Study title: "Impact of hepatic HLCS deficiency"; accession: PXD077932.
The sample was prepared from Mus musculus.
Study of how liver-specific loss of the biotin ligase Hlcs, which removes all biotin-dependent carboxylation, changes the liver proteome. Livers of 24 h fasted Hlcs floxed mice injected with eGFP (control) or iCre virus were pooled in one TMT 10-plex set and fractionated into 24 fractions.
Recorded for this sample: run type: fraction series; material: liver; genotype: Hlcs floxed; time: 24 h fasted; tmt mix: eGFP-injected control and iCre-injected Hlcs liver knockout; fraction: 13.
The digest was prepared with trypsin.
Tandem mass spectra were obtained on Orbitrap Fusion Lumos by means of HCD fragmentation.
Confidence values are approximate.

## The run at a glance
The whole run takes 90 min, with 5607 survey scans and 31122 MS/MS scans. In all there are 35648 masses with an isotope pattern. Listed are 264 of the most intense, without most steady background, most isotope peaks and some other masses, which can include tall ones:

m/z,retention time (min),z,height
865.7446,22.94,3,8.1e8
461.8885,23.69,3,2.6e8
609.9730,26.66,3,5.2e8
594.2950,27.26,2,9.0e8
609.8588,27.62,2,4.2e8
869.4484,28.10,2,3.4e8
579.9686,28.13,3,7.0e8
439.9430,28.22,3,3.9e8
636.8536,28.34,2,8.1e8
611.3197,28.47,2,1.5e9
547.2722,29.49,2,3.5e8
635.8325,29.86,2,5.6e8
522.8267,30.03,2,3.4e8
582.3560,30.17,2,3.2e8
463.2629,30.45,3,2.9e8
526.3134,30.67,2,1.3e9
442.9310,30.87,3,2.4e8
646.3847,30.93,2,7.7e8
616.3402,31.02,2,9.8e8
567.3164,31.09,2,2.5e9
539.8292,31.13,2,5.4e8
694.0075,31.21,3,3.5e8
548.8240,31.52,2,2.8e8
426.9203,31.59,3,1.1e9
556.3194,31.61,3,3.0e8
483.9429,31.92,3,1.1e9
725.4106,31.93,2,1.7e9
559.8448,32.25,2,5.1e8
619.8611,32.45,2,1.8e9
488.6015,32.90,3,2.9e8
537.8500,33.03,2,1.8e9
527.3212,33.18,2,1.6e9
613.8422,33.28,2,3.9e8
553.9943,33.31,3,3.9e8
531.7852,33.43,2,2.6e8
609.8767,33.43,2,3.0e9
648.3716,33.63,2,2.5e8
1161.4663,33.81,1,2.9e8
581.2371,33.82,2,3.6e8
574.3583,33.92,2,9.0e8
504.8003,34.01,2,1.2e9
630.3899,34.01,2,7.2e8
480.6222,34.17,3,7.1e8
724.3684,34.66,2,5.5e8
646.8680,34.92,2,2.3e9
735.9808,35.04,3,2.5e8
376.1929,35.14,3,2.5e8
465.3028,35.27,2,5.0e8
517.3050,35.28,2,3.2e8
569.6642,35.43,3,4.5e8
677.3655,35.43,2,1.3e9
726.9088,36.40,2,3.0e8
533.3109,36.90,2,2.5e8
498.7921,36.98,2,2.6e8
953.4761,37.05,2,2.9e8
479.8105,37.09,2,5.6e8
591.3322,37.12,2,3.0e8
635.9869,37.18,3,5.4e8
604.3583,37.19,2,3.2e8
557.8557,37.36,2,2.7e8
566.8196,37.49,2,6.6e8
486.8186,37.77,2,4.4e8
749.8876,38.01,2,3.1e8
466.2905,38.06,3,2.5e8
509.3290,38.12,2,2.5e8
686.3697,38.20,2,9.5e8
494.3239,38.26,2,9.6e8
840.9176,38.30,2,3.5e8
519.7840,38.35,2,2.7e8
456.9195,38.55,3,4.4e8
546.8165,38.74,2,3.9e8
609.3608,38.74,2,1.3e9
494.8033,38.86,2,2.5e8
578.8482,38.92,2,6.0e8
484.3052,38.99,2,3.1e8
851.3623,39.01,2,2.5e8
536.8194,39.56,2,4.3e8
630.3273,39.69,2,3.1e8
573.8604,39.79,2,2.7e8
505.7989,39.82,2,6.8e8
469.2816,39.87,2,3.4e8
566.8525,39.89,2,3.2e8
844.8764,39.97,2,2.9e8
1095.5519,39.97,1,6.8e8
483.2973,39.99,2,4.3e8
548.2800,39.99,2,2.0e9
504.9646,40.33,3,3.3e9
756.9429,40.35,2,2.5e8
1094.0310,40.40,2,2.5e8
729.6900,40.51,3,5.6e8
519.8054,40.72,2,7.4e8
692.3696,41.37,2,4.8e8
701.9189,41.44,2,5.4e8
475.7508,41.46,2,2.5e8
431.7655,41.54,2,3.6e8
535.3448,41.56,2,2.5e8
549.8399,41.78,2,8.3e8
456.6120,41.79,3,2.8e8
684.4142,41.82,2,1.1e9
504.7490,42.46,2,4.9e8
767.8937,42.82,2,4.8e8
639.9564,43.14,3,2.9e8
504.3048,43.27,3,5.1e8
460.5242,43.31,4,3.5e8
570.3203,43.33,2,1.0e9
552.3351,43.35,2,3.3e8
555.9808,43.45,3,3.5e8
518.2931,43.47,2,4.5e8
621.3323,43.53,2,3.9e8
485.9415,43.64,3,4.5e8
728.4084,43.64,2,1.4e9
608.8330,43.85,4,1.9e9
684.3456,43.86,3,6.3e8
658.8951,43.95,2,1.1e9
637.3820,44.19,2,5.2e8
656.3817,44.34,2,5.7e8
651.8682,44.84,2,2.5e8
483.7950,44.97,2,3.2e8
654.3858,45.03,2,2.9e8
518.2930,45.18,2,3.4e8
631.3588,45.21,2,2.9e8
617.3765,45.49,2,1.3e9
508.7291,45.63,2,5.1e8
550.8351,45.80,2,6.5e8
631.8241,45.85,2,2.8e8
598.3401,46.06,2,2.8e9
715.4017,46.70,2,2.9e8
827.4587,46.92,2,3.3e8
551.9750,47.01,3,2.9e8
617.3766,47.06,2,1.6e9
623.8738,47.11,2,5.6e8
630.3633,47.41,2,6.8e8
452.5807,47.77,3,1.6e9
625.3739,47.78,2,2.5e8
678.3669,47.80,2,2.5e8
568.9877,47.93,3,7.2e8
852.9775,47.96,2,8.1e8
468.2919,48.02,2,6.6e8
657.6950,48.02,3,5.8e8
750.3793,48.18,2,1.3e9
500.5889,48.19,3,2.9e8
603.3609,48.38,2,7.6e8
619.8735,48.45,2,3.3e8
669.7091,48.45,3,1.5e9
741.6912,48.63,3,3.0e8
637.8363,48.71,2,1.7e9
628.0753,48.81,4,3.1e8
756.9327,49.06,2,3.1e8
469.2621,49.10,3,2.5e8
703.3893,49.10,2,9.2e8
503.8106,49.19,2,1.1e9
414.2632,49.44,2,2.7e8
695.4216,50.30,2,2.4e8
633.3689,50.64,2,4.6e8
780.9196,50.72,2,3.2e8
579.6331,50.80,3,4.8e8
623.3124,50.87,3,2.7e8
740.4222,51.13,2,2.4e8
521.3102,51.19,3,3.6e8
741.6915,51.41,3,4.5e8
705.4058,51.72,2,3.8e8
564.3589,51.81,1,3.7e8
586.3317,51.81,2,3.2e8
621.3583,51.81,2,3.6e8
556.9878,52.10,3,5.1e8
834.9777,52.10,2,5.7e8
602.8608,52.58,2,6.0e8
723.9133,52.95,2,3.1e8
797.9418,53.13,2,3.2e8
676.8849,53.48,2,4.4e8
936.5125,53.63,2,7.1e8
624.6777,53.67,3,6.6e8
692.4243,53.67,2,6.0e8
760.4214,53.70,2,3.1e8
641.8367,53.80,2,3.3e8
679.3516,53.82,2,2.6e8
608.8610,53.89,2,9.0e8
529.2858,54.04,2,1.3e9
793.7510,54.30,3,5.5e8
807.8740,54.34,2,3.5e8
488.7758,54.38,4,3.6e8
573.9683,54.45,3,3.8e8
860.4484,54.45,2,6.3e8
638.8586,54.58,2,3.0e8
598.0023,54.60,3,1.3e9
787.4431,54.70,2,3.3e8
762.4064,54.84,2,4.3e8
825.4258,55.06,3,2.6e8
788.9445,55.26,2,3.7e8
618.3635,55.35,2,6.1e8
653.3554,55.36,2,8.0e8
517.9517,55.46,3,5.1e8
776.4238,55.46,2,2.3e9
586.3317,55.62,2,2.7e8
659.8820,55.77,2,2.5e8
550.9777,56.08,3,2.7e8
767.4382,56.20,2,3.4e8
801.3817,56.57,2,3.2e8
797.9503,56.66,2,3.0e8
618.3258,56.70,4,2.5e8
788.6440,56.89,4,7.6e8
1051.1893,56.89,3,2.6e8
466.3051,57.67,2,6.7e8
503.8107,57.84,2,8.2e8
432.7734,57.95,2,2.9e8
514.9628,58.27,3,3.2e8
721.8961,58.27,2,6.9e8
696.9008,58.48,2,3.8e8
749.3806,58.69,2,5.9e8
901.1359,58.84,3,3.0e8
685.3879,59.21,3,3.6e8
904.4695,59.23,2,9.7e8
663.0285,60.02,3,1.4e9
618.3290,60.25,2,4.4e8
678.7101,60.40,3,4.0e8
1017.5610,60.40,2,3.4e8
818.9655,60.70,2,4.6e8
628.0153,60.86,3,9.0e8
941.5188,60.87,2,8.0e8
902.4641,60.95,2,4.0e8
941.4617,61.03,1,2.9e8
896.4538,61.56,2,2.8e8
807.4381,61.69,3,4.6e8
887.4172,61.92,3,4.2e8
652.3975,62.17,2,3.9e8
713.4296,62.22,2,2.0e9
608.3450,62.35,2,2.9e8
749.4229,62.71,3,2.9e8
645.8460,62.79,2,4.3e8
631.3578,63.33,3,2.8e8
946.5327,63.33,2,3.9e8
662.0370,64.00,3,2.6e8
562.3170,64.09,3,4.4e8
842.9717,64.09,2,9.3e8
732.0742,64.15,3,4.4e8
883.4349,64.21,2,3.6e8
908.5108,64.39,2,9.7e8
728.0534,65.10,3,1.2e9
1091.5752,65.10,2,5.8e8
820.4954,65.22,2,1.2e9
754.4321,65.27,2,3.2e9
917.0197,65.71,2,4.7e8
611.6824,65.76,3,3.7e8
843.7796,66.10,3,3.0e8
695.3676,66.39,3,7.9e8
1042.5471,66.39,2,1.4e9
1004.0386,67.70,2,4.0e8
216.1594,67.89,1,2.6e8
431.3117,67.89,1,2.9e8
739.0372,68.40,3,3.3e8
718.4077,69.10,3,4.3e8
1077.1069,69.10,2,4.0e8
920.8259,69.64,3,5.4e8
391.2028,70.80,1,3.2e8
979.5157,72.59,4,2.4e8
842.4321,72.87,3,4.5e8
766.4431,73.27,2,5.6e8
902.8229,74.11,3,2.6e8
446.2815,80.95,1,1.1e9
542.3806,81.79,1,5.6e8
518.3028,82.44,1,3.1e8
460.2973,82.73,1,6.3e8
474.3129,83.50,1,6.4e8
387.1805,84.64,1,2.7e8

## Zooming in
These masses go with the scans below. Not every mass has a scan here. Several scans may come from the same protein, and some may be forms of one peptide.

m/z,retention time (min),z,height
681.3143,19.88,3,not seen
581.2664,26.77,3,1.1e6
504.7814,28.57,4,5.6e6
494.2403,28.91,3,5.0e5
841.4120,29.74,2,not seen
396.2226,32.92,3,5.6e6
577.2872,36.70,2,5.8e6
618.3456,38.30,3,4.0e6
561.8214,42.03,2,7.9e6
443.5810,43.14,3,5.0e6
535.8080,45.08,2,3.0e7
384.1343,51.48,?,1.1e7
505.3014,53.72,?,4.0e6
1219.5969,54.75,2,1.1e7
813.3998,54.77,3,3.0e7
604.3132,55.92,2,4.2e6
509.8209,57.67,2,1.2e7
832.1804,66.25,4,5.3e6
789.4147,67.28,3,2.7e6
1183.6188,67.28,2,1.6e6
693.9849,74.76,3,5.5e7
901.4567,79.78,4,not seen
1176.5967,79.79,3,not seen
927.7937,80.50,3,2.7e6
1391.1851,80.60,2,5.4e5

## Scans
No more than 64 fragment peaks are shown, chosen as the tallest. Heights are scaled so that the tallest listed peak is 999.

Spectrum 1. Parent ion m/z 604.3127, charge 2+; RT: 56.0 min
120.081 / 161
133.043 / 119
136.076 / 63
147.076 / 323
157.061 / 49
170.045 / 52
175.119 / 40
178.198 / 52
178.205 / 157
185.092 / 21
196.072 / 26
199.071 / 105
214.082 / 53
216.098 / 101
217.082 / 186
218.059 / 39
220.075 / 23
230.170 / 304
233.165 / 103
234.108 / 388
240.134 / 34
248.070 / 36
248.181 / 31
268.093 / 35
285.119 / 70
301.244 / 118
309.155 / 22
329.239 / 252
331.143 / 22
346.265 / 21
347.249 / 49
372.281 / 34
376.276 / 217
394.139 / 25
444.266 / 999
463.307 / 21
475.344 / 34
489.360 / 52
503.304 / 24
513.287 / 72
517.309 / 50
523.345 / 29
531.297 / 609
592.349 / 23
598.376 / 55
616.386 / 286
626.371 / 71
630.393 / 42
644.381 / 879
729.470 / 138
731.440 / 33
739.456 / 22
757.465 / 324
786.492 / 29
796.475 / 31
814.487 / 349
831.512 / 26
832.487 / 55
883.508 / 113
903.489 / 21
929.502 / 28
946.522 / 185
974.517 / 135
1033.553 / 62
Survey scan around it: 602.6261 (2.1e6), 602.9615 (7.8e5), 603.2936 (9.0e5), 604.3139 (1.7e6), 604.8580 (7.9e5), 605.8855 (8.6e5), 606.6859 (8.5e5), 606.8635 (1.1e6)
Match: unidentified

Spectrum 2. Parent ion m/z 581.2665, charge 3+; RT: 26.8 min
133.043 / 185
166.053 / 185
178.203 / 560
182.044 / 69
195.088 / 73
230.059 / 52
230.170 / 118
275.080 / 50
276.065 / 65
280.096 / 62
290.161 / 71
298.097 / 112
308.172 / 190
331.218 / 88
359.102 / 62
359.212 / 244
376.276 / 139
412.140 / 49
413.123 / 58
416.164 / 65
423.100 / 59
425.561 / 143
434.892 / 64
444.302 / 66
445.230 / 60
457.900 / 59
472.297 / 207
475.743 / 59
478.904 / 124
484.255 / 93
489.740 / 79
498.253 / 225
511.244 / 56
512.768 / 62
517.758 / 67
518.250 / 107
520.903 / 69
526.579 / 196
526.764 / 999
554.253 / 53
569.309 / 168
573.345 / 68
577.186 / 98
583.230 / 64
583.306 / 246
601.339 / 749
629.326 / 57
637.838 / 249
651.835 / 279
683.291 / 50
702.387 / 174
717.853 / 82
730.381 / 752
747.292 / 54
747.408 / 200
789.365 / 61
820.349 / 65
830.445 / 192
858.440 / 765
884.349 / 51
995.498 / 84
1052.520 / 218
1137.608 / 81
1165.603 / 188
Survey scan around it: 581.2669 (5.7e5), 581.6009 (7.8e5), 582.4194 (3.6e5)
Match: (tmt)-ELEEQHGIHC(cam)NM(ox) - 0.99
From: Transaldolase (Taldo1, Q93092)
Fragment assignments:
133.043: immonium C(cam)
166.053: y(1)
195.088: int HG
230.170: intact tag
275.080: int C(cam)N
280.096: y(2)
298.097: int HC(cam)
308.172: int HGI
331.218: a(1)
359.212: b(1)
412.140: int HC(cam)N
423.100: y(3)-NH3
444.302: a(2)
445.230: int HGIH
472.297: b(2)
489.740: b(6)-NH3^2
498.253: b(6)^2
517.758: b(7)-H2O^2
518.250: b(7)-NH3^2
526.764: b(7)^2
573.345: a(3)
577.186: y(4)
583.306: b(8)^2
601.339: b(3)
651.835: b(9)^2
683.291: y(11)-H2O^2
702.387: a(4)
730.381: b(4)
747.292: y(6)
820.349: y(7)-CH4SO
830.445: a(5)
858.440: b(5)
884.349: y(7)
995.498: b(6)
1052.520: b(7)
1137.608: a(8)
1165.603: b(8)

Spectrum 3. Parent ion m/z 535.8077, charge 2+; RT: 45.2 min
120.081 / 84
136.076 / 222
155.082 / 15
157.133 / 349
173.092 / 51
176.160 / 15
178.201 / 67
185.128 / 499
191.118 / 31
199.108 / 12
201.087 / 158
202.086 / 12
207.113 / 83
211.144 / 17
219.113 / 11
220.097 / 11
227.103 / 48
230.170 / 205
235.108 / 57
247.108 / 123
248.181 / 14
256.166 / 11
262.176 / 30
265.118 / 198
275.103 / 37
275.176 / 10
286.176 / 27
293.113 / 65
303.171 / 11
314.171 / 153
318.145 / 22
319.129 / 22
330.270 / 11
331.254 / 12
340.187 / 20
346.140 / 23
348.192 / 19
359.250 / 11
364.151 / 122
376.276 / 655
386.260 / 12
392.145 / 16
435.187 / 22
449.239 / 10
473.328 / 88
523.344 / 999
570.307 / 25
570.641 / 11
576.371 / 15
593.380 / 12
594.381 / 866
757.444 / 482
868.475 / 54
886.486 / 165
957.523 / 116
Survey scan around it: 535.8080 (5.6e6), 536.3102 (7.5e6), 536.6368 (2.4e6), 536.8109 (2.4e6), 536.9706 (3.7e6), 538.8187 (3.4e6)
Match: IAEYAFK(tmt) - 0.99
From: Isocitrate dehydrogenase [NAD] subunit gamma 1, mitochondrial (Idh3g, P70404)
Fragment assignments:
120.081: immonium F
136.076: immonium Y
157.133: a(2)
173.092: int AE-CO
185.128: b(2)
191.118: int AF-CO
201.087: int AE
207.113: int YA-CO
219.113: int AF
230.170: intact tag
235.108: int YA
265.118: int EY-CO
275.103: int EY-H2O
286.176: a(3)
293.113: int EY
314.171: b(3)
346.140: int AEY-H2O
359.250: y(1)-NH3
364.151: int AEY
376.276: y(1)
435.187: int AEYA
523.344: y(2)
576.371: y(3)-H2O
594.381: y(3)
757.444: y(4)
868.475: y(5)-H2O
886.486: y(5)
957.523: y(6)

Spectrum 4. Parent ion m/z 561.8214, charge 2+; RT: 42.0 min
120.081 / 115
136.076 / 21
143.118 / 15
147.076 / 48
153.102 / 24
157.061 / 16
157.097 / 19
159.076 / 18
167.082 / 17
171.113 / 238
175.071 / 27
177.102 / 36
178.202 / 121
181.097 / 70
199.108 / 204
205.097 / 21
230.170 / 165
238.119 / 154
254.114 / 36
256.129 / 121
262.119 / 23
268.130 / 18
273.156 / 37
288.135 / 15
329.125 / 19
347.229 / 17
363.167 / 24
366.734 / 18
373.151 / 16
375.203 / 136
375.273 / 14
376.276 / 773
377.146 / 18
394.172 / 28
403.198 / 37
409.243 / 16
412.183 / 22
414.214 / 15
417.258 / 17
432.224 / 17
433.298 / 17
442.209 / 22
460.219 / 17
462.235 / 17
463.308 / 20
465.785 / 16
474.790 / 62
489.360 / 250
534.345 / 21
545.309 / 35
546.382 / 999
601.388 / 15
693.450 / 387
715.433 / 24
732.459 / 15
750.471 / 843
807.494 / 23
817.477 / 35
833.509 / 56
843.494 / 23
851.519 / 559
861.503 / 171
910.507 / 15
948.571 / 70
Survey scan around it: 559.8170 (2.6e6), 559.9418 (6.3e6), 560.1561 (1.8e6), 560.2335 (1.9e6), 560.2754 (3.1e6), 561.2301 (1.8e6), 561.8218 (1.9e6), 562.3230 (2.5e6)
Match: SSPTGFGIK(tmt) - 0.99
From: Zinc finger CCCH-type antiviral protein 1 (Zc3hav1, Q3UPF5)
Fragment assignments:
120.081: immonium F
143.118: int GI-CO
147.076: a(2)
157.061: b(2)-H2O
159.076: int TG
171.113: int GI
175.071: b(2)
177.102: int GF-CO
181.097: int PT-H2O
199.108: int PT
205.097: int GF
230.170: intact tag
238.119: int PTG-H2O
254.114: b(3)-H2O
256.129: int PTG
262.119: int GFG
347.229: y(4)^2
363.167: int TGFG
375.203: int GFGI
376.276: y(1)
403.198: int PTGF
412.183: b(5)-H2O
417.258: y(6)-H2O^2
460.219: int PTGFG
465.785: y(7)-H2O^2
474.790: y(7)^2
489.360: y(2)
546.382: y(3)
693.450: y(4)
750.471: y(5)
833.509: y(6)-H2O
851.519: y(6)
948.571: y(7)

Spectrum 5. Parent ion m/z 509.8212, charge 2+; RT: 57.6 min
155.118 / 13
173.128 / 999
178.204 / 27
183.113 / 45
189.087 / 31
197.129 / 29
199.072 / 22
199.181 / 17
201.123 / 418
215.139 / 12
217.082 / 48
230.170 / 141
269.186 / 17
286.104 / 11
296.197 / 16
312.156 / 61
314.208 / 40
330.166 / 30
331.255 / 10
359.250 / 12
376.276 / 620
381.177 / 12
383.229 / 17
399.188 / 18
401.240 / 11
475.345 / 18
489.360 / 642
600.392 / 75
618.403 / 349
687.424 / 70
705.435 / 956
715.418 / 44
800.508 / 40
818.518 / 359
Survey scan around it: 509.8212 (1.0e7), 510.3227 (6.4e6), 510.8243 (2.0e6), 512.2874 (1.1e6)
Match: SILSELK(tmt) - 0.50; SLLSELK(tmt) - 0.50
I/L variants: identical fragment masses.
From: Xaa-Pro aminopeptidase 1 (Xpnpep1, Q6P1B1) (or a close relative)
Fragment assignments (top candidate):
173.128: a(2)
183.113: b(2)-H2O
189.087: int SE-CO
199.072: int SE-H2O
201.123: b(2)
217.082: int SE
230.170: intact tag
296.197: b(3)-H2O
312.156: int LSE-H2O
314.208: b(3)
330.166: int LSE
359.250: y(1)-NH3
376.276: y(1)
383.229: b(4)-H2O
401.240: b(4)
489.360: y(2)
600.392: y(3)-H2O
618.403: y(3)
687.424: y(4)-H2O
705.435: y(4)
800.508: y(5)-H2O
818.518: y(5)

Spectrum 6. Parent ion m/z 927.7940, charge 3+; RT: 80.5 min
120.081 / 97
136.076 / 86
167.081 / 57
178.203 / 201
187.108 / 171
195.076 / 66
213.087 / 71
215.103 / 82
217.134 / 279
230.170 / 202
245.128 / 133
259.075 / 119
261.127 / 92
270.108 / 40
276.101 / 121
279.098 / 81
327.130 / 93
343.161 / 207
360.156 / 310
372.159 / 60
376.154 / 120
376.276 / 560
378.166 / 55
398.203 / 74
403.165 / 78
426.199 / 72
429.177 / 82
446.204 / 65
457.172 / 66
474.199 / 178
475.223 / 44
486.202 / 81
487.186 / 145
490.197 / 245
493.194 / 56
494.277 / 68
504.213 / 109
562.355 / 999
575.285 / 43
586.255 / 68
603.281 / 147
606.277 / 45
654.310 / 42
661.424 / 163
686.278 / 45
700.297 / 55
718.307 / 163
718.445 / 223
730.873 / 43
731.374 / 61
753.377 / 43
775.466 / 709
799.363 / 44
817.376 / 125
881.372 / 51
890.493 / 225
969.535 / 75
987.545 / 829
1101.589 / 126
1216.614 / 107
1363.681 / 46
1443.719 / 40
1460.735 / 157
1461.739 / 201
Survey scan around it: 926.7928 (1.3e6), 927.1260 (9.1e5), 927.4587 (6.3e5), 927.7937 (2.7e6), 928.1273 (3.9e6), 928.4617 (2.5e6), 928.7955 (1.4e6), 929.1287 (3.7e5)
Match: DVQM(ox)LDVYDLIPFDNPDGGVWK(tmt) - 0.99
From: Alpha-mannosidase 2 (Man2a1, P27046)
Fragment assignments:
120.081: immonium F
136.076: immonium Y
187.108: a(2)
213.087: int PD
215.103: b(2)
217.134: int PF-CO
230.170: intact tag
245.128: int PF
261.127: int M(ox)L
270.108: int PDG
276.101: int QM(ox)
279.098: int YD
327.130: int DNP
343.161: b(3)
360.156: int PFD
376.154: int M(ox)LD
376.276: y(1)
378.166: int DVY
426.199: b(4)-CH4SO
474.199: int PFDN
475.223: int M(ox)LDV
490.197: b(4)
493.194: int DVYD
494.277: y(7)^2
504.213: int QM(ox)LD
562.355: y(2)
575.285: a(5)
586.255: b(5)-NH3
603.281: b(5)
654.310: b(6)-CH4SO
661.424: y(3)
686.278: int PFDNPD
700.297: b(6)-H2O
718.307: b(6)
718.445: y(4)
730.873: y(11)^2
731.374: y(11)^2 13C
753.377: b(7)-CH4SO
775.466: y(5)
799.363: b(7)-H2O
817.376: b(7)
890.493: y(6)
969.535: y(7)-H2O
987.545: y(7)
1101.589: y(8)
1216.614: y(9)
1363.681: y(10)
1443.719: y(11)-NH3
1460.735: y(11)
1461.739: y(11) 13C

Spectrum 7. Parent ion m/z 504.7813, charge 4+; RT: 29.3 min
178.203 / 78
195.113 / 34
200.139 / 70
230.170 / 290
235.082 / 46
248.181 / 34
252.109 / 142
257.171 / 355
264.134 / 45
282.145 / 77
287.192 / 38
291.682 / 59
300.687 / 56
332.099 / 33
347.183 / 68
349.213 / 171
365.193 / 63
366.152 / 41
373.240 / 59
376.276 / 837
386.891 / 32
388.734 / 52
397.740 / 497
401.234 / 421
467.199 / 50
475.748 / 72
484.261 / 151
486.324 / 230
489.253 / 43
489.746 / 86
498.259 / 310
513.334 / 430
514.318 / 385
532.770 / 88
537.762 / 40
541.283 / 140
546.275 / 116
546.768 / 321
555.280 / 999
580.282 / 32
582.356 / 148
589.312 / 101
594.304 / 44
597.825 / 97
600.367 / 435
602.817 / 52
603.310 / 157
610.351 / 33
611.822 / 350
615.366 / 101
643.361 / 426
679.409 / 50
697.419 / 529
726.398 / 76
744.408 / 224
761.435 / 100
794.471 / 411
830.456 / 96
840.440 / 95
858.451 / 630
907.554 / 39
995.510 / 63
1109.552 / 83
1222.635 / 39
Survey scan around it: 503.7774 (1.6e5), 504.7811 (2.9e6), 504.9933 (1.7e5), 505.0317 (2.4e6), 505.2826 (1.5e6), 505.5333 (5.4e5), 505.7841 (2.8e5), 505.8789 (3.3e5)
Match: (tmt)-GNIETNHNLPPSHK(tmt) - 0.99
From: Isocitrate dehydrogenase [NAD] subunit gamma 1, mitochondrial (Idh3g, P70404)
Fragment assignments:
195.113: int PP
230.170: intact tag
252.109: int NH
257.171: y(2)^2
264.134: int PPS-H2O
282.145: int PPS
287.192: b(1)
291.682: y(3)-H2O^2
300.687: y(3)^2
349.213: y(4)^2
365.193: int HNL
366.152: int NHN
373.240: a(2)
376.276: y(1)
386.891: y(8)^3
388.734: y(5)-H2O^2
397.740: y(5)^2
401.234: b(2)
467.199: int TNHN
486.324: a(3)
489.253: b(7)-H2O^2
489.746: b(7)-NH3^2
498.259: b(7)^2
513.334: y(2)
514.318: b(3)
546.275: b(8)-H2O^2
546.768: b(8)-NH3^2
555.280: b(8)^2
582.356: y(3)-H2O
600.367: y(3)
602.817: b(9)-H2O^2
603.310: b(9)-NH3^2
611.822: b(9)^2
615.366: a(4)
643.361: b(4)
679.409: y(4)-H2O
697.419: y(4)
726.398: b(5)-H2O
744.408: b(5)
794.471: y(5)
830.456: a(6)
840.440: b(6)-H2O
858.451: b(6)
907.554: y(6)
995.510: b(7)
1109.552: b(8)
1222.635: b(9)

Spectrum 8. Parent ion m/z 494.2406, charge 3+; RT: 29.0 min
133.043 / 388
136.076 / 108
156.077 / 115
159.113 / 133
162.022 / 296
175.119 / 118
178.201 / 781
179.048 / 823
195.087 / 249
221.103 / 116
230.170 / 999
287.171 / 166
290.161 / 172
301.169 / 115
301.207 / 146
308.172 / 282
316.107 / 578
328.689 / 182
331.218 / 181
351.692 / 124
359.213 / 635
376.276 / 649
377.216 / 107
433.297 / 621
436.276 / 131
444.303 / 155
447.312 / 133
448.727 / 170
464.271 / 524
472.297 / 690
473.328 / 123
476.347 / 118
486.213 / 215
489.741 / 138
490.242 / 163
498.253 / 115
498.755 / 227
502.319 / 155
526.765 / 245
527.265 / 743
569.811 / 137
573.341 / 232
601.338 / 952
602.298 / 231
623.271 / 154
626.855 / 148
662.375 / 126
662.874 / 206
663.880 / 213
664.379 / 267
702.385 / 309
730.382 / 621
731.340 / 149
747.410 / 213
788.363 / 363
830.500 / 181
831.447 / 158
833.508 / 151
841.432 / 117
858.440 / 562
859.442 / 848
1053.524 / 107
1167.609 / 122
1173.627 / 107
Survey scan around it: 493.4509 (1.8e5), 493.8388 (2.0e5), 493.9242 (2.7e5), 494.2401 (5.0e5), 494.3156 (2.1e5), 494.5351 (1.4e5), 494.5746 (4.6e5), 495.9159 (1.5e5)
Compared with scan 2, this peptide measures about 261.08 Da lighter. Shared peaks include scan 2's b(1), b(2), b(3), b(4), b(5), b(6)^2 and b(7)^2. Shifted by that mass: that scan's y(4) to 316.107 (y(2) here), y(6) to 486.213 (y(4) here), y(7) to 623.271 (y(5) here).
Match: (tmt)-ELEEQHGIHC(cam) - 0.99
From: Transaldolase (Taldo1, Q93092)
Fragment assignments:
133.043: immonium C(cam)
179.048: y(1)
230.170: intact tag
308.172: int HGI
316.107: y(2)
331.218: a(1)
359.213: b(1)
444.303: a(2)
472.297: b(2)
486.213: y(4)
489.741: b(6)-NH3^2
490.242: b(6)-NH3^2 13C
498.253: b(6)^2
526.765: b(7)^2
573.341: a(3)
601.338: b(3)
623.271: y(5)
702.385: a(4)
730.382: b(4)
858.440: b(5)

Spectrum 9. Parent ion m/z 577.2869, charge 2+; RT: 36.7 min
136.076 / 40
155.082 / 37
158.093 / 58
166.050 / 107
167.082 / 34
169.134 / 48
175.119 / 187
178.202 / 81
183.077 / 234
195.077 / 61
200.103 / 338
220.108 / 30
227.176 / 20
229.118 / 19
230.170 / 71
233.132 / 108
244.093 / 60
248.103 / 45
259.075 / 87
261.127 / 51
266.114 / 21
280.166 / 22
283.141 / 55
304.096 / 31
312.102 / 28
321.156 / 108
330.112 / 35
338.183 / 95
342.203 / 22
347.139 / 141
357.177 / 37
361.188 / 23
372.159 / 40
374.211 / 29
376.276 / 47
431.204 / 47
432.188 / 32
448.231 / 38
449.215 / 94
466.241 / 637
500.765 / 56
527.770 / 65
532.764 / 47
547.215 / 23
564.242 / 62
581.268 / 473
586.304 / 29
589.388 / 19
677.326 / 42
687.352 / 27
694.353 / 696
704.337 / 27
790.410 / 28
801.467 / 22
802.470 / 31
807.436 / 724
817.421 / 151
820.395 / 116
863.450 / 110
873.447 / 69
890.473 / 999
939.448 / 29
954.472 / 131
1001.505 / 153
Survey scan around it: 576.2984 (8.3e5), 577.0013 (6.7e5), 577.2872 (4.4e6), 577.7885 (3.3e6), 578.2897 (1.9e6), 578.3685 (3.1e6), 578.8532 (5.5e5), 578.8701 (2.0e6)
Match: AQM(ox)LLDQYR - 0.99
From: Alpha-mannosidase 2 (Man2a1, P27046)
Fragment assignments:
136.076: immonium Y
158.093: y(1)-NH3
175.119: y(1)
183.077: b(2)-NH3
200.103: b(2)
227.176: int LL
229.118: int LD
233.132: int M(ox)L-CO
244.093: int DQ
261.127: int M(ox)L
283.141: b(3)-CH4SO
321.156: y(2)-NH3
330.112: b(3)-NH3
338.183: y(2)
342.203: int LLD
347.139: b(3)
357.177: int LDQ
374.211: int M(ox)LL
448.231: y(3)-H2O
449.215: y(3)-NH3
466.241: y(3)
532.764: y(8)-H2O^2
564.242: y(4)-NH3
581.268: y(4)
677.326: y(5)-NH3
694.353: y(5)
790.410: y(6)-NH3
807.436: y(6)
890.473: y(7)-CH4SO
954.472: y(7)

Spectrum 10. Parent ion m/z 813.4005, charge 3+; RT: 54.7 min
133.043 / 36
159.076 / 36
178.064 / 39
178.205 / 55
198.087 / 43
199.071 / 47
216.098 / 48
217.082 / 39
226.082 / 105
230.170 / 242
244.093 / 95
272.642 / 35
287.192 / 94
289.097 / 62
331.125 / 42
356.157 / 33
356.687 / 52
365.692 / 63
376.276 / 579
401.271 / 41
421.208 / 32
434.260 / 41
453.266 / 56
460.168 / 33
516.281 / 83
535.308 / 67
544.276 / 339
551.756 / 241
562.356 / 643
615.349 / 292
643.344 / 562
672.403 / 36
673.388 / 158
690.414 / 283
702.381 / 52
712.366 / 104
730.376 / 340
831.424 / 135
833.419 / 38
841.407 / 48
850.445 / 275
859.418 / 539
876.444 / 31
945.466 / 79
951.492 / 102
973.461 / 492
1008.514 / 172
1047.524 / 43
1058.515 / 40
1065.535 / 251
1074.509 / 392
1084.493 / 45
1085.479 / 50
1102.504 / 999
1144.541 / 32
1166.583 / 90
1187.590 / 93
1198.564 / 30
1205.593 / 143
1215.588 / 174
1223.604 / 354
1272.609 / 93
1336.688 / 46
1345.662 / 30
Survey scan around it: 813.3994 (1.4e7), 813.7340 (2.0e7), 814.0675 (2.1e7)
Match: (tmt)-GPC(cam)VSENEIGTGGTC(cam)QWK(tmt) - 0.99
From: Protein transport protein Sec23A (Sec23a, Q01405)
Fragment assignments:
133.043: immonium C(cam)
159.076: int GT
198.087: int GTG-H2O
199.071: int SE-H2O
216.098: int GTG
217.082: int SE
226.082: int EN-H2O
230.170: intact tag
244.093: int EN
287.192: b(1)
289.097: int C(cam)Q
331.125: int SEN
376.276: y(1)
460.168: int SENE
516.281: a(3)
544.276: b(3)
562.356: y(2)
615.349: a(4)
643.344: b(4)
672.403: y(3)-H2O
673.388: y(3)-NH3
690.414: y(3)
702.381: a(5)
712.366: b(5)-H2O
730.376: b(5)
831.424: a(6)
833.419: y(4)-NH3
841.407: b(6)-H2O
850.445: y(4)
859.418: b(6)
945.466: a(7)
951.492: y(5)
973.461: b(7)
1008.514: y(6)
1047.524: y(7)-H2O
1065.535: y(7)
1074.509: a(8)
1084.493: b(8)-H2O
1085.479: b(8)-NH3
1102.504: b(8)
1166.583: y(8)
1187.590: a(9)
1198.564: b(9)-NH3
1205.593: y(9)-H2O
1215.588: b(9)
1223.604: y(9)
1272.609: b(10)
1336.688: y(10)

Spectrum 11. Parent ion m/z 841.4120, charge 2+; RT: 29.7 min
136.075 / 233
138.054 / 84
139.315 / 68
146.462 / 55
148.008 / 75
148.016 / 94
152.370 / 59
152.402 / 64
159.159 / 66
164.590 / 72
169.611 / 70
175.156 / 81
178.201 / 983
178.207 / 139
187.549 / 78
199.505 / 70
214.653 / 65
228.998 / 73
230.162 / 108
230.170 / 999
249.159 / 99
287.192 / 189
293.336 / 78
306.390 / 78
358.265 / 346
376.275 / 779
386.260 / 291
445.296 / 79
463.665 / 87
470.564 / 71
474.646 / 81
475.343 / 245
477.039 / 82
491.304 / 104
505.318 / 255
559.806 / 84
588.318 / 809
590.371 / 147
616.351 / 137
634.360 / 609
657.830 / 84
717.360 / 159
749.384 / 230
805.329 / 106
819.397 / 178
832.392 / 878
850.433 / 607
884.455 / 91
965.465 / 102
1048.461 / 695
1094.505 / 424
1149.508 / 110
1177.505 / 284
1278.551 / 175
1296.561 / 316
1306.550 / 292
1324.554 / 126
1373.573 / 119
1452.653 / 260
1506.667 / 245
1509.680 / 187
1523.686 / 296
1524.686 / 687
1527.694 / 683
Match: (tmt)-GVSDEDTDEEK(tmt) - 0.99
From: Rab GTPase-activating protein 1 (Rabgap1, A2AWA9)
Fragment assignments:
230.170: intact tag
287.192: b(1)
358.265: a(2)
376.275: y(1)
386.260: b(2)
445.296: a(3)
505.318: y(2)
588.318: b(4)
616.351: y(3)-H2O
634.360: y(3)
717.360: b(5)
749.384: y(4)
832.392: b(6)
850.433: y(5)
965.465: y(6)
1048.461: b(8)
1094.505: y(7)
1149.508: a(9)
1177.505: b(9)
1278.551: y(9)-H2O
1296.561: y(9)
1306.550: b(10)

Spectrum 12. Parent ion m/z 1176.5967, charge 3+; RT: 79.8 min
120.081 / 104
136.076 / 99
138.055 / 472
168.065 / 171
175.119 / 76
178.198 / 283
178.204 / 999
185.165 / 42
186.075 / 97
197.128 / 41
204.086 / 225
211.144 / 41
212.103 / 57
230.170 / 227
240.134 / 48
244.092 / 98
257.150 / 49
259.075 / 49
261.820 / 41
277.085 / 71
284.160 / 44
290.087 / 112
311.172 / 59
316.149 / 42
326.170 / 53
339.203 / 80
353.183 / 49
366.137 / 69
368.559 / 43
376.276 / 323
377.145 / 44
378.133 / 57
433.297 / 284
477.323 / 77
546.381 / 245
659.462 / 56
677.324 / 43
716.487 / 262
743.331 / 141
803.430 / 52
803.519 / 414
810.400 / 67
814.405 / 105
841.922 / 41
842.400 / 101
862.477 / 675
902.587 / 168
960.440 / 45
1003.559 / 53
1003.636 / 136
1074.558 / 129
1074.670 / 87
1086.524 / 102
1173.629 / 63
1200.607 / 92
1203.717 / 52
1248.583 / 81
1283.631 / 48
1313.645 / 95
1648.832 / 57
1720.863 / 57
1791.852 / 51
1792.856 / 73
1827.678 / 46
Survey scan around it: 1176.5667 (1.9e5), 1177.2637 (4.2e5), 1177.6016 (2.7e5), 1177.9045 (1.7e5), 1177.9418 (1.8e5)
Match: NEDIDRVPFLNSYIDGVTM(ox)EEATVSGILGK(tmt) - 0.99
From: Zinc finger CCCH-type antiviral protein 1 (Zc3hav1, Q3UPF5)
Fragment assignments:
120.081: immonium F
136.076: immonium Y
230.170: intact tag
244.092: b(2)
376.276: y(1)
378.133: int TM(ox)E
433.297: y(2)
546.381: y(3)
659.462: y(4)
716.487: y(5)
743.331: b(6)
803.519: y(6)
814.405: a(7)
842.400: b(7)
902.587: y(7)
1003.636: y(8)
1074.670: y(9)
1086.524: b(9)
1203.717: y(10)
1313.645: b(11)
1791.852: b(15)
1792.856: b(15) 13C

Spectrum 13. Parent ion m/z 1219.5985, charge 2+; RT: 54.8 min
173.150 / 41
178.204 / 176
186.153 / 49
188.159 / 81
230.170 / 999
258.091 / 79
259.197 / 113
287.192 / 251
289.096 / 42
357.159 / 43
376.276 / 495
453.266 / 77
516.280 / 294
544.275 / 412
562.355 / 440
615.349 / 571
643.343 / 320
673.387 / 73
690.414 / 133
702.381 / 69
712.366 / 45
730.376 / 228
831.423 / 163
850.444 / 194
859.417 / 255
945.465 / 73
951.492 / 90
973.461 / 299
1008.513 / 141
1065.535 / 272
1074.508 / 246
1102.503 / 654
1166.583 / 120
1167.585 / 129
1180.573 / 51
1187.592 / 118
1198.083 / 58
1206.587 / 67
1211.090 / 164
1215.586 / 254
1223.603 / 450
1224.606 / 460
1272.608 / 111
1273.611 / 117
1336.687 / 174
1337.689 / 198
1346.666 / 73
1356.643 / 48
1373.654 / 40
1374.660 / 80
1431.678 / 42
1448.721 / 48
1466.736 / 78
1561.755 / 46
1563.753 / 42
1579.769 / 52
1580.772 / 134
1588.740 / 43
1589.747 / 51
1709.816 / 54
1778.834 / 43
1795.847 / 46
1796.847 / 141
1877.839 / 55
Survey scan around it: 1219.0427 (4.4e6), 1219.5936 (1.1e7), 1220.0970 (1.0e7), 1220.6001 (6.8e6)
The same neutral mass as scan 10, at another charge and at about the same time. Shared peaks include that scan's y(3), y(4), y(5), y(6), y(7), y(8), y(9) and y(10).
Match: (tmt)-GPC(cam)VSENEIGTGGTC(cam)QWK(tmt) - 0.99
From: Protein transport protein Sec23A (Sec23a, Q01405)
Fragment assignments:
230.170: intact tag
258.091: int PC(cam)
259.197: a(1)
287.192: b(1)
289.096: int C(cam)Q
357.159: int PC(cam)V
376.276: y(1)
516.280: a(3)
544.275: b(3)
562.355: y(2)
615.349: a(4)
643.343: b(4)
673.387: y(3)-NH3
690.414: y(3)
702.381: a(5)
712.366: b(5)-H2O
730.376: b(5)
831.423: a(6)
850.444: y(4)
859.417: b(6)
945.465: a(7)
951.492: y(5)
973.461: b(7)
1008.513: y(6)
1065.535: y(7)
1074.508: a(8)
1102.503: b(8)
1166.583: y(8)
1167.585: y(8) 13C
1187.592: a(9)
1206.587: y(9)-NH3
1211.090: prec-NH3^2
1215.586: b(9)
1223.603: y(9)
1224.606: y(9) 13C
1272.608: b(10)
1273.611: b(10) 13C
1336.687: y(10)
1337.689: y(10) 13C
1373.654: b(11)
1561.755: y(12)-H2O
1579.769: y(12)
1588.740: b(14)
1589.747: b(14) 13C
1778.834: y(14)-NH3
1795.847: y(14)

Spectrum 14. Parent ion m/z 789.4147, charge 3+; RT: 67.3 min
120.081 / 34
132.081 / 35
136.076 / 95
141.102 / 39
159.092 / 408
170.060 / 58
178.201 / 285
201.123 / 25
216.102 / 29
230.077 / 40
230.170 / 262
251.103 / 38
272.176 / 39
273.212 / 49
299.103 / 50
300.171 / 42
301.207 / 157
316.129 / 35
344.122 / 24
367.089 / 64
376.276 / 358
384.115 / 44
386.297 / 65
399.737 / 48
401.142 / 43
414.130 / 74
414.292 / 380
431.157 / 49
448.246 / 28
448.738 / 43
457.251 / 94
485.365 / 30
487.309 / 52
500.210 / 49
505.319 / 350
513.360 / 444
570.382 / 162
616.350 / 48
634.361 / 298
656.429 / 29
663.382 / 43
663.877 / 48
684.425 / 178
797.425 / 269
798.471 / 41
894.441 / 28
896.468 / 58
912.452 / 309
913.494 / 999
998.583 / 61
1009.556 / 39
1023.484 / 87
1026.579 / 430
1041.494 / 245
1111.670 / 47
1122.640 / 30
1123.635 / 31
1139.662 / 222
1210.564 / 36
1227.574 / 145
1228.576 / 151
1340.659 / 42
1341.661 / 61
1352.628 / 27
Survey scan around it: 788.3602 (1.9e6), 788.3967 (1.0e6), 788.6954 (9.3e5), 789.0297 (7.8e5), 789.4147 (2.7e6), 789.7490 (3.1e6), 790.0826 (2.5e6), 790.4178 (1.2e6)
Match: (tmt)-AIVGNNDLLWEDYEEK(tmt) - 0.99
From: Bridging integrator 2 (Bin2, D3Z6Q9)
Fragment assignments:
136.076: immonium Y
159.092: immonium W
230.077: int ND
230.170: intact tag
272.176: int LW-CO
273.212: a(1)
300.171: int LW
301.207: b(1)
316.129: int WE
344.122: int NND
376.276: y(1)
386.297: a(2)
401.142: int GNND
414.292: b(2)
431.157: int WED
485.365: a(3)
487.309: y(2)-H2O
505.319: y(2)
513.360: b(3)
570.382: b(4)
616.350: y(3)-H2O
634.361: y(3)
656.429: a(5)
684.425: b(5)
797.425: y(4)
798.471: b(6)
894.441: y(5)-H2O
896.468: b(7)-NH3
912.452: y(5)
913.494: b(7)
998.583: a(8)
1009.556: b(8)-NH3
1023.484: y(6)-H2O
1026.579: b(8)
1041.494: y(6)
1111.670: a(9)
1122.640: b(9)-NH3
1123.635: b(9)-NH3 13C
1139.662: b(9)
1227.574: y(7)
1228.576: y(7) 13C
1340.659: y(8)
1341.661: y(8) 13C

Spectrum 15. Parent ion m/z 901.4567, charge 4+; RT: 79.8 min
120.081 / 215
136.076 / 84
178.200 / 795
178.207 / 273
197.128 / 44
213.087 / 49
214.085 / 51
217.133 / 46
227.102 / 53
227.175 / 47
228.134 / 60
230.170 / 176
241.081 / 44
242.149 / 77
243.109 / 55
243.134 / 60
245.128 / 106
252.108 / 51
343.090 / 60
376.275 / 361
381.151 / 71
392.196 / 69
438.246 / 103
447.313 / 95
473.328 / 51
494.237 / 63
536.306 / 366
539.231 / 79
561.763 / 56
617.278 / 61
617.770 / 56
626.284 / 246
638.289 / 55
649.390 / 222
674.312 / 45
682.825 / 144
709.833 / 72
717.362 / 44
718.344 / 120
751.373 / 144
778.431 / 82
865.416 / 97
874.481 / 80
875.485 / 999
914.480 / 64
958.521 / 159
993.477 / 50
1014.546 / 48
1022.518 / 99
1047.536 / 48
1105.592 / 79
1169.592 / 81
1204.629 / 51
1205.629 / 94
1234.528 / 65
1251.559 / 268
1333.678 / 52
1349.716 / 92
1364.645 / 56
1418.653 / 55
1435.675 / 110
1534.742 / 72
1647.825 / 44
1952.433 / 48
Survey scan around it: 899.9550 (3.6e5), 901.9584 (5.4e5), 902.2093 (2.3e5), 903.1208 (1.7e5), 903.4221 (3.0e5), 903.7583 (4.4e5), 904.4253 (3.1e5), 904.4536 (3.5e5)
Match: NHELSGLNQEELAVLLVQSDPFFM(ox)PEIC(cam)K(tmt) - 0.99
From: Zinc finger CCCH-type antiviral protein 1 (Zc3hav1, Q3UPF5)
Fragment assignments:
120.081: immonium F
213.087: int DP
217.133: int PF-CO
227.102: int PE
227.175: int LL
228.134: int LN
230.170: intact tag
243.109: int NQ
243.134: int EL
245.128: int PF
252.108: b(2)
376.275: y(1)
381.151: b(3)
392.196: int PFF
438.246: y(5)^2
494.237: b(4)
536.306: y(2)
539.231: int PFFM(ox)
561.763: b(10)^2
617.278: b(11)-H2O^2
617.770: b(11)-NH3^2
626.284: b(11)^2
638.289: b(6)
649.390: y(3)
674.312: b(12)-NH3^2
682.825: b(12)^2
709.833: b(13)-NH3^2
718.344: b(13)^2
751.373: b(7)
778.431: y(4)
865.416: b(8)
875.485: y(5)
958.521: y(6)-CH4SO
993.477: b(9)
1022.518: y(6)
1105.592: y(7)-CH4SO
1169.592: y(7)
1234.528: b(11)-NH3
1251.559: b(11)
1349.716: y(9)-CH4SO
1364.645: b(12)
1418.653: b(13)-NH3
1435.675: b(13)
1534.742: b(14)
1647.825: b(15)

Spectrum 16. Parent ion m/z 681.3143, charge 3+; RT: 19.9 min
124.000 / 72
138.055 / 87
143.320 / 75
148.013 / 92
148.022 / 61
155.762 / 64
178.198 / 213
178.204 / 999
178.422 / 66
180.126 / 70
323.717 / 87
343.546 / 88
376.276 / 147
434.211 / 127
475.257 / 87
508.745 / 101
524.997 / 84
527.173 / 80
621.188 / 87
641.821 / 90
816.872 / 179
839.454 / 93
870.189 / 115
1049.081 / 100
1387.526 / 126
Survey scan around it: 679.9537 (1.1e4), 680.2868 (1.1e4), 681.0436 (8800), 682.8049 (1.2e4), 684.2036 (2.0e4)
Match: no reliable match

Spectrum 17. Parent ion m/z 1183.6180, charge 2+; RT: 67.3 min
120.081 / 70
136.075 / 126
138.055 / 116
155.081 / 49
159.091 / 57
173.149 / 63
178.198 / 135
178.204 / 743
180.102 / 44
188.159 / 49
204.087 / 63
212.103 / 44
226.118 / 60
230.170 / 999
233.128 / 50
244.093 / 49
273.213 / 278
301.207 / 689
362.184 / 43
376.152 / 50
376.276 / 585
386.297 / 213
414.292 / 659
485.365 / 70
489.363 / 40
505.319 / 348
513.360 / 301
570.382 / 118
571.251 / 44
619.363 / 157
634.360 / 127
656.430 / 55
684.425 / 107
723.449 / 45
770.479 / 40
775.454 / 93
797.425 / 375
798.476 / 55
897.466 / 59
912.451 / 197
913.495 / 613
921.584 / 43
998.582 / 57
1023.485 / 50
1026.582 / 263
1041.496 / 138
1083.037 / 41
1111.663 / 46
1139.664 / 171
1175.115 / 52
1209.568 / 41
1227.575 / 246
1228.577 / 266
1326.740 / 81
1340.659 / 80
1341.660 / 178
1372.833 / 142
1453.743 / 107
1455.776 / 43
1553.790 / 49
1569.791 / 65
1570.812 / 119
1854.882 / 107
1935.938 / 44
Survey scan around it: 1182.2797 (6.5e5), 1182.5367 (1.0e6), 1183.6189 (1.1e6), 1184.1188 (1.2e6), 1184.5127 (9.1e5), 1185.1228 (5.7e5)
The same neutral mass as scan 14, in a different charge state and at about the same time. Recurring here: that scan's y(1), y(2), y(3), y(4), y(5), y(6), y(7) and y(8).
Match: (tmt)-AIVGNNDLLWEDYEEK(tmt) - 0.99
From: Bridging integrator 2 (Bin2, D3Z6Q9)
Fragment assignments:
136.075: immonium Y
159.091: immonium W
230.170: intact tag
273.213: a(1)
301.207: b(1)
376.276: y(1)
386.297: a(2)
414.292: b(2)
485.365: a(3)
505.319: y(2)
513.360: b(3)
570.382: b(4)
634.360: y(3)
656.430: a(5)
684.425: b(5)
797.425: y(4)
798.476: b(6)
912.451: y(5)
913.495: b(7)
998.582: a(8)
1023.485: y(6)-H2O
1026.582: b(8)
1041.496: y(6)
1111.663: a(9)
1139.664: b(9)
1175.115: prec-NH3^2
1209.568: y(7)-H2O
1227.575: y(7)
1228.577: y(7) 13C
1340.659: y(8)
1453.743: y(9)

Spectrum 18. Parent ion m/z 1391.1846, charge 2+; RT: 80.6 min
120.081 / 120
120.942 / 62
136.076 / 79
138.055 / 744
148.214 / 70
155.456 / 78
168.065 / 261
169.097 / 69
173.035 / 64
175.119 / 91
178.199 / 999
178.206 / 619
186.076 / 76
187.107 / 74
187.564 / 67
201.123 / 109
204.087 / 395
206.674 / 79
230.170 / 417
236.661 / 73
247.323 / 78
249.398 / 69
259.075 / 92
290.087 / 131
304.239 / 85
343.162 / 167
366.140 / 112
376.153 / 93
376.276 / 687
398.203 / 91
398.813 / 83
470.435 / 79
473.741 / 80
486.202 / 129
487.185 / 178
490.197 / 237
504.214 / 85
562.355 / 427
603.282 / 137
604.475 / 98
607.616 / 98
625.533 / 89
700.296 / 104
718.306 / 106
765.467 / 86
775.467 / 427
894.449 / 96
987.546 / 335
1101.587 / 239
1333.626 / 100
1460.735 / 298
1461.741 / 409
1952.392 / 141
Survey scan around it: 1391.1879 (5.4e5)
The same neutral mass as scan 6, in a different charge state and at about the same time. Shared peaks include scan 6's b(5), b(6), y(1), y(2), y(5), y(7), y(8) and y(11).
Match: DVQM(ox)LDVYDLIPFDNPDGGVWK(tmt) - 0.90
From: Alpha-mannosidase 2 (Man2a1, P27046)
Fragment assignments:
120.081: immonium F
136.076: immonium Y
187.107: a(2)
230.170: intact tag
343.162: b(3)
376.153: int M(ox)LD
376.276: y(1)
490.197: b(4)
504.214: int QM(ox)LD
562.355: y(2)
603.282: b(5)
700.296: b(6)-H2O
718.306: b(6)
775.467: y(5)
987.546: y(7)
1101.587: y(8)
1460.735: y(11)
1461.741: y(11) 13C

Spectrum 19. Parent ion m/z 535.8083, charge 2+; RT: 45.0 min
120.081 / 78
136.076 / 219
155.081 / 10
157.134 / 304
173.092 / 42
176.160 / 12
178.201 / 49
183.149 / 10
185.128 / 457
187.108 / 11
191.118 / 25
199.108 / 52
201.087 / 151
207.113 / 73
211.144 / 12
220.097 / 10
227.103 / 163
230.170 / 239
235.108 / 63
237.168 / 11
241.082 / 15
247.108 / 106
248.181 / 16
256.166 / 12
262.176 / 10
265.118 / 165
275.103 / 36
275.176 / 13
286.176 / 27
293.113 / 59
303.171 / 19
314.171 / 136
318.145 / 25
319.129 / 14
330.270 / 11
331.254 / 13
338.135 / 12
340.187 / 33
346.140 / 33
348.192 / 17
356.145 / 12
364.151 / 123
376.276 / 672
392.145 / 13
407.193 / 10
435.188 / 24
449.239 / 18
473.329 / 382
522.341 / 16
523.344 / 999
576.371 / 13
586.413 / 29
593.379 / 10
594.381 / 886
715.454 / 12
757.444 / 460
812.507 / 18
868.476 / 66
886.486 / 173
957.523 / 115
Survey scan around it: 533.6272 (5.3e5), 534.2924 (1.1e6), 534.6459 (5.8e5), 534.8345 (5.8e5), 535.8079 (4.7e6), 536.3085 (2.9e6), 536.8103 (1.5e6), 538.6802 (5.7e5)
The same precursor as scan 3 and at about the same time. Recurring here: scan 3's b(2), b(3), y(1), y(2), y(3), y(4), y(5) and y(6).
Match: IAEYAFK(tmt) - 0.99
From: Isocitrate dehydrogenase [NAD] subunit gamma 1, mitochondrial (Idh3g, P70404)
Fragment assignments:
120.081: immonium F
136.076: immonium Y
157.134: a(2)
173.092: int AE-CO
185.128: b(2)
201.087: int AE
207.113: int YA-CO
230.170: intact tag
235.108: int YA
265.118: int EY-CO
275.103: int EY-H2O
286.176: a(3)
293.113: int EY
314.171: b(3)
346.140: int AEY-H2O
364.151: int AEY
376.276: y(1)
435.188: int AEYA
523.344: y(2)
576.371: y(3)-H2O
594.381: y(3)
757.444: y(4)
868.476: y(5)-H2O
886.486: y(5)
957.523: y(6)

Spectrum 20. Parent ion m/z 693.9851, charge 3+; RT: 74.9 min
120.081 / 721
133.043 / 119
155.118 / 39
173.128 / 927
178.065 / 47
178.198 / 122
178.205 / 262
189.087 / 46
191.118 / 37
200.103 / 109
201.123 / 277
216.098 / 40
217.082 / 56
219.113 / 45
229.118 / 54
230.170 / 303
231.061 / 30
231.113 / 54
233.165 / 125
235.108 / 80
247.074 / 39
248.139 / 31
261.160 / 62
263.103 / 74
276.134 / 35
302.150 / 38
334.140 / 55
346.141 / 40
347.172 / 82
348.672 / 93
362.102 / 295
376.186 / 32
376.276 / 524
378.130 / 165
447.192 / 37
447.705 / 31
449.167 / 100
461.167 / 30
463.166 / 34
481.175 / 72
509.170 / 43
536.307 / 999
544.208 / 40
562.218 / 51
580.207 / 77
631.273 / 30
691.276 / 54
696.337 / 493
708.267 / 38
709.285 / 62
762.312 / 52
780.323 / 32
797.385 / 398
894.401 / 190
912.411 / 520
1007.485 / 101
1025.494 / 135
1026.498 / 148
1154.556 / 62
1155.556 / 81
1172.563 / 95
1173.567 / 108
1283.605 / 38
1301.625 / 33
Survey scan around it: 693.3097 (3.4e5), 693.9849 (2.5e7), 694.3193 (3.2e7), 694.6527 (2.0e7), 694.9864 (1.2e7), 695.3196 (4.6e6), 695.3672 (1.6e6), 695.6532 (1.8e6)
Match: unidentified

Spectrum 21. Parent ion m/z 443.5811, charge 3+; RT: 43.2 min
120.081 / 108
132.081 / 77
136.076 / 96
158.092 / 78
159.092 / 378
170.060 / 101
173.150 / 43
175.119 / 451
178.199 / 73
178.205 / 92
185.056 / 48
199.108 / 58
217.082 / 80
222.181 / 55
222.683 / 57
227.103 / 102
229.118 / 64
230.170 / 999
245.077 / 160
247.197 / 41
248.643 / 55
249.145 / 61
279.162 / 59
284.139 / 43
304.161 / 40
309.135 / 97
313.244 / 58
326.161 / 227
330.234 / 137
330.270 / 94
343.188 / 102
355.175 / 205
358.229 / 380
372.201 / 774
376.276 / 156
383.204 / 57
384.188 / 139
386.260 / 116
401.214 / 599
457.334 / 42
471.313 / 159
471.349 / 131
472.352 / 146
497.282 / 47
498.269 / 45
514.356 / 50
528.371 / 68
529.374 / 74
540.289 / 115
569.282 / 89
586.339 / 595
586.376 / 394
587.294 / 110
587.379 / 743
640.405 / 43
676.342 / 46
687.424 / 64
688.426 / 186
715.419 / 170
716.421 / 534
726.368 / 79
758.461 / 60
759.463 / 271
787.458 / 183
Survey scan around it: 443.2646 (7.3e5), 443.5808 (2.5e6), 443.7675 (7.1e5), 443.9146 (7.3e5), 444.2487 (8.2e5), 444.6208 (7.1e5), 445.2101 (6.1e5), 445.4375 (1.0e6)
Match: (tmt)-QLDWRPER - 0.98
From: 17S U2 SnRNP complex component HTATSF1 (Htatsf1, Q8BGC0)
Fragment assignments:
158.092: y(1)-NH3
159.092: immonium W
175.119: y(1)
230.170: intact tag
279.162: y(4)^2
304.161: y(2)
330.234: a(1)
358.229: b(1)
372.201: y(5)^2
383.204: y(3)-H2O
384.188: y(3)-NH3
401.214: y(3)
471.313: b(2)
540.289: y(4)-NH3
569.282: int WRPE
586.339: b(3)
726.368: y(5)-NH3

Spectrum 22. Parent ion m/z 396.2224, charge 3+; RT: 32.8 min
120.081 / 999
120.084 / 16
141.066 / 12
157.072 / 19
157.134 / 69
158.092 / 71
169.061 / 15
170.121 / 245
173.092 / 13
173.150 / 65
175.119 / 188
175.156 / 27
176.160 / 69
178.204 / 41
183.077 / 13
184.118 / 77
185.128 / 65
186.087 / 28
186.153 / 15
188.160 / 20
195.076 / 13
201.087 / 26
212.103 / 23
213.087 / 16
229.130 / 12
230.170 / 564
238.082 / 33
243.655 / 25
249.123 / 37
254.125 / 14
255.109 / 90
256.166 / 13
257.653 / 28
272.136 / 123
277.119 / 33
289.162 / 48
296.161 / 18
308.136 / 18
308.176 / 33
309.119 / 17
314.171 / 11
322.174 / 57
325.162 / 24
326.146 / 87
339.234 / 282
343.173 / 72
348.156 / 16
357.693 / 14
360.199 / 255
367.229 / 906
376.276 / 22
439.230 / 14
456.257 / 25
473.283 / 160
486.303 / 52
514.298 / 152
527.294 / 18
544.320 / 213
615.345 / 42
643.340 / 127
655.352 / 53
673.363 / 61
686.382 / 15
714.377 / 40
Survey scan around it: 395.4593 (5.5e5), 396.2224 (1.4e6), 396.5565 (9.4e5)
Match: (tmt)-HFEALANR - 0.99
From: Protein transport protein Sec23A (Sec23a, Q01405)
Fragment assignments:
120.081: immonium F
157.134: int AL-CO
158.092: y(1)-NH3
173.092: int EA-CO
175.119: y(1)
183.077: int EA-H2O
184.118: b(1)^2
185.128: int AL
186.087: int AN
201.087: int EA
230.170: intact tag
249.123: int FE-CO
256.166: int ALA
257.653: b(2)^2
272.136: y(2)-NH3
277.119: int FE
289.162: y(2)
296.161: int EAL-H2O
314.171: int EAL
322.174: b(3)^2
339.234: a(1)
343.173: y(3)-NH3
348.156: int FEA
357.693: b(4)^2
360.199: y(3)
367.229: b(1)
456.257: y(4)-NH3
473.283: y(4)
486.303: a(2)
514.298: b(2)
527.294: y(5)-NH3
544.320: y(5)
615.345: a(3)
643.340: b(3)
655.352: y(6)-H2O
673.363: y(6)
686.382: a(4)
714.377: b(4)

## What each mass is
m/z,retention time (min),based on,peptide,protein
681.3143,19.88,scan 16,no label,-
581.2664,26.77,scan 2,(tmt)-ELEEQHGIHC(cam)NM(ox),Taldo1
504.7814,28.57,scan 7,(tmt)-GNIETNHNLPPSHK(tmt),Idh3g
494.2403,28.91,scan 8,(tmt)-ELEEQHGIHC(cam),Taldo1
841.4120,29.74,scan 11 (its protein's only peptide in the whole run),(tmt)-GVSDEDTDEEK(tmt),Rabgap1 (rests on one peptide)
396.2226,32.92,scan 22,(tmt)-HFEALANR,Sec23a
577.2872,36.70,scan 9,AQM(ox)LLDQYR,Man2a1
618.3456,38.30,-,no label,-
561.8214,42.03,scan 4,SSPTGFGIK(tmt),Zc3hav1
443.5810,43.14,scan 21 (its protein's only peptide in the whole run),(tmt)-QLDWRPER,Htatsf1 (rests on one peptide)
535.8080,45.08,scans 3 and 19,IAEYAFK(tmt),Idh3g
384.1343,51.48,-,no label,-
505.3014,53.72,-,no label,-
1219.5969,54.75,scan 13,(tmt)-GPC(cam)VSENEIGTGGTC(cam)QWK(tmt),Sec23a
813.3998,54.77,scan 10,(tmt)-GPC(cam)VSENEIGTGGTC(cam)QWK(tmt),Sec23a
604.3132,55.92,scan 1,no label,-
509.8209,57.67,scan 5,SILSELK(tmt) (I or L uncertain),Xpnpep1 (or a close relative)
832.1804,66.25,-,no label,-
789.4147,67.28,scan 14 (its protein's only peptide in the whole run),(tmt)-AIVGNNDLLWEDYEEK(tmt),Bin2 (rests on one peptide)
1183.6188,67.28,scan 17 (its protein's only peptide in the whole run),(tmt)-AIVGNNDLLWEDYEEK(tmt),Bin2 (rests on one peptide)
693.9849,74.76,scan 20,no label,-
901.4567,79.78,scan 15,NHELSGLNQEELAVLLVQSDPFFM(ox)PEIC(cam)K(tmt),Zc3hav1
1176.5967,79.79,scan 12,NEDIDRVPFLNSYIDGVTM(ox)EEATVSGILGK(tmt),Zc3hav1
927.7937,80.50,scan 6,DVQM(ox)LDVYDLIPFDNPDGGVWK(tmt),Man2a1
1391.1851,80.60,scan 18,DVQM(ox)LDVYDLIPFDNPDGGVWK(tmt),Man2a1

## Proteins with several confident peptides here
- Scans 2 and 8: 2 peptides of Transaldolase (Taldo1, Q93092). These scans cover residues 155-166 of its 337 residues.
- Scans 3, 7 and 19: 2 peptides of Isocitrate dehydrogenase [NAD] subunit gamma 1, mitochondrial (Idh3g, P70404). These scans cover residues 116-129 and 200-206 of its 393 residues.
- Scans 4, 12 and 15: 3 peptides of Zinc finger CCCH-type antiviral protein 1 (Zc3hav1, Q3UPF5). These scans cover residues 123-151, 383-412 and 489-497 of its 946 residues.
- Scans 6, 9 and 18: 2 peptides of Alpha-mannosidase 2 (Man2a1, P27046). These scans cover residues 127-148 and 399-407 of its 1150 residues.
- Scans 10, 13 and 22: 2 peptides of Protein transport protein Sec23A (Sec23a, Q01405). These scans cover residues 330-337 and 430-447 of its 765 residues.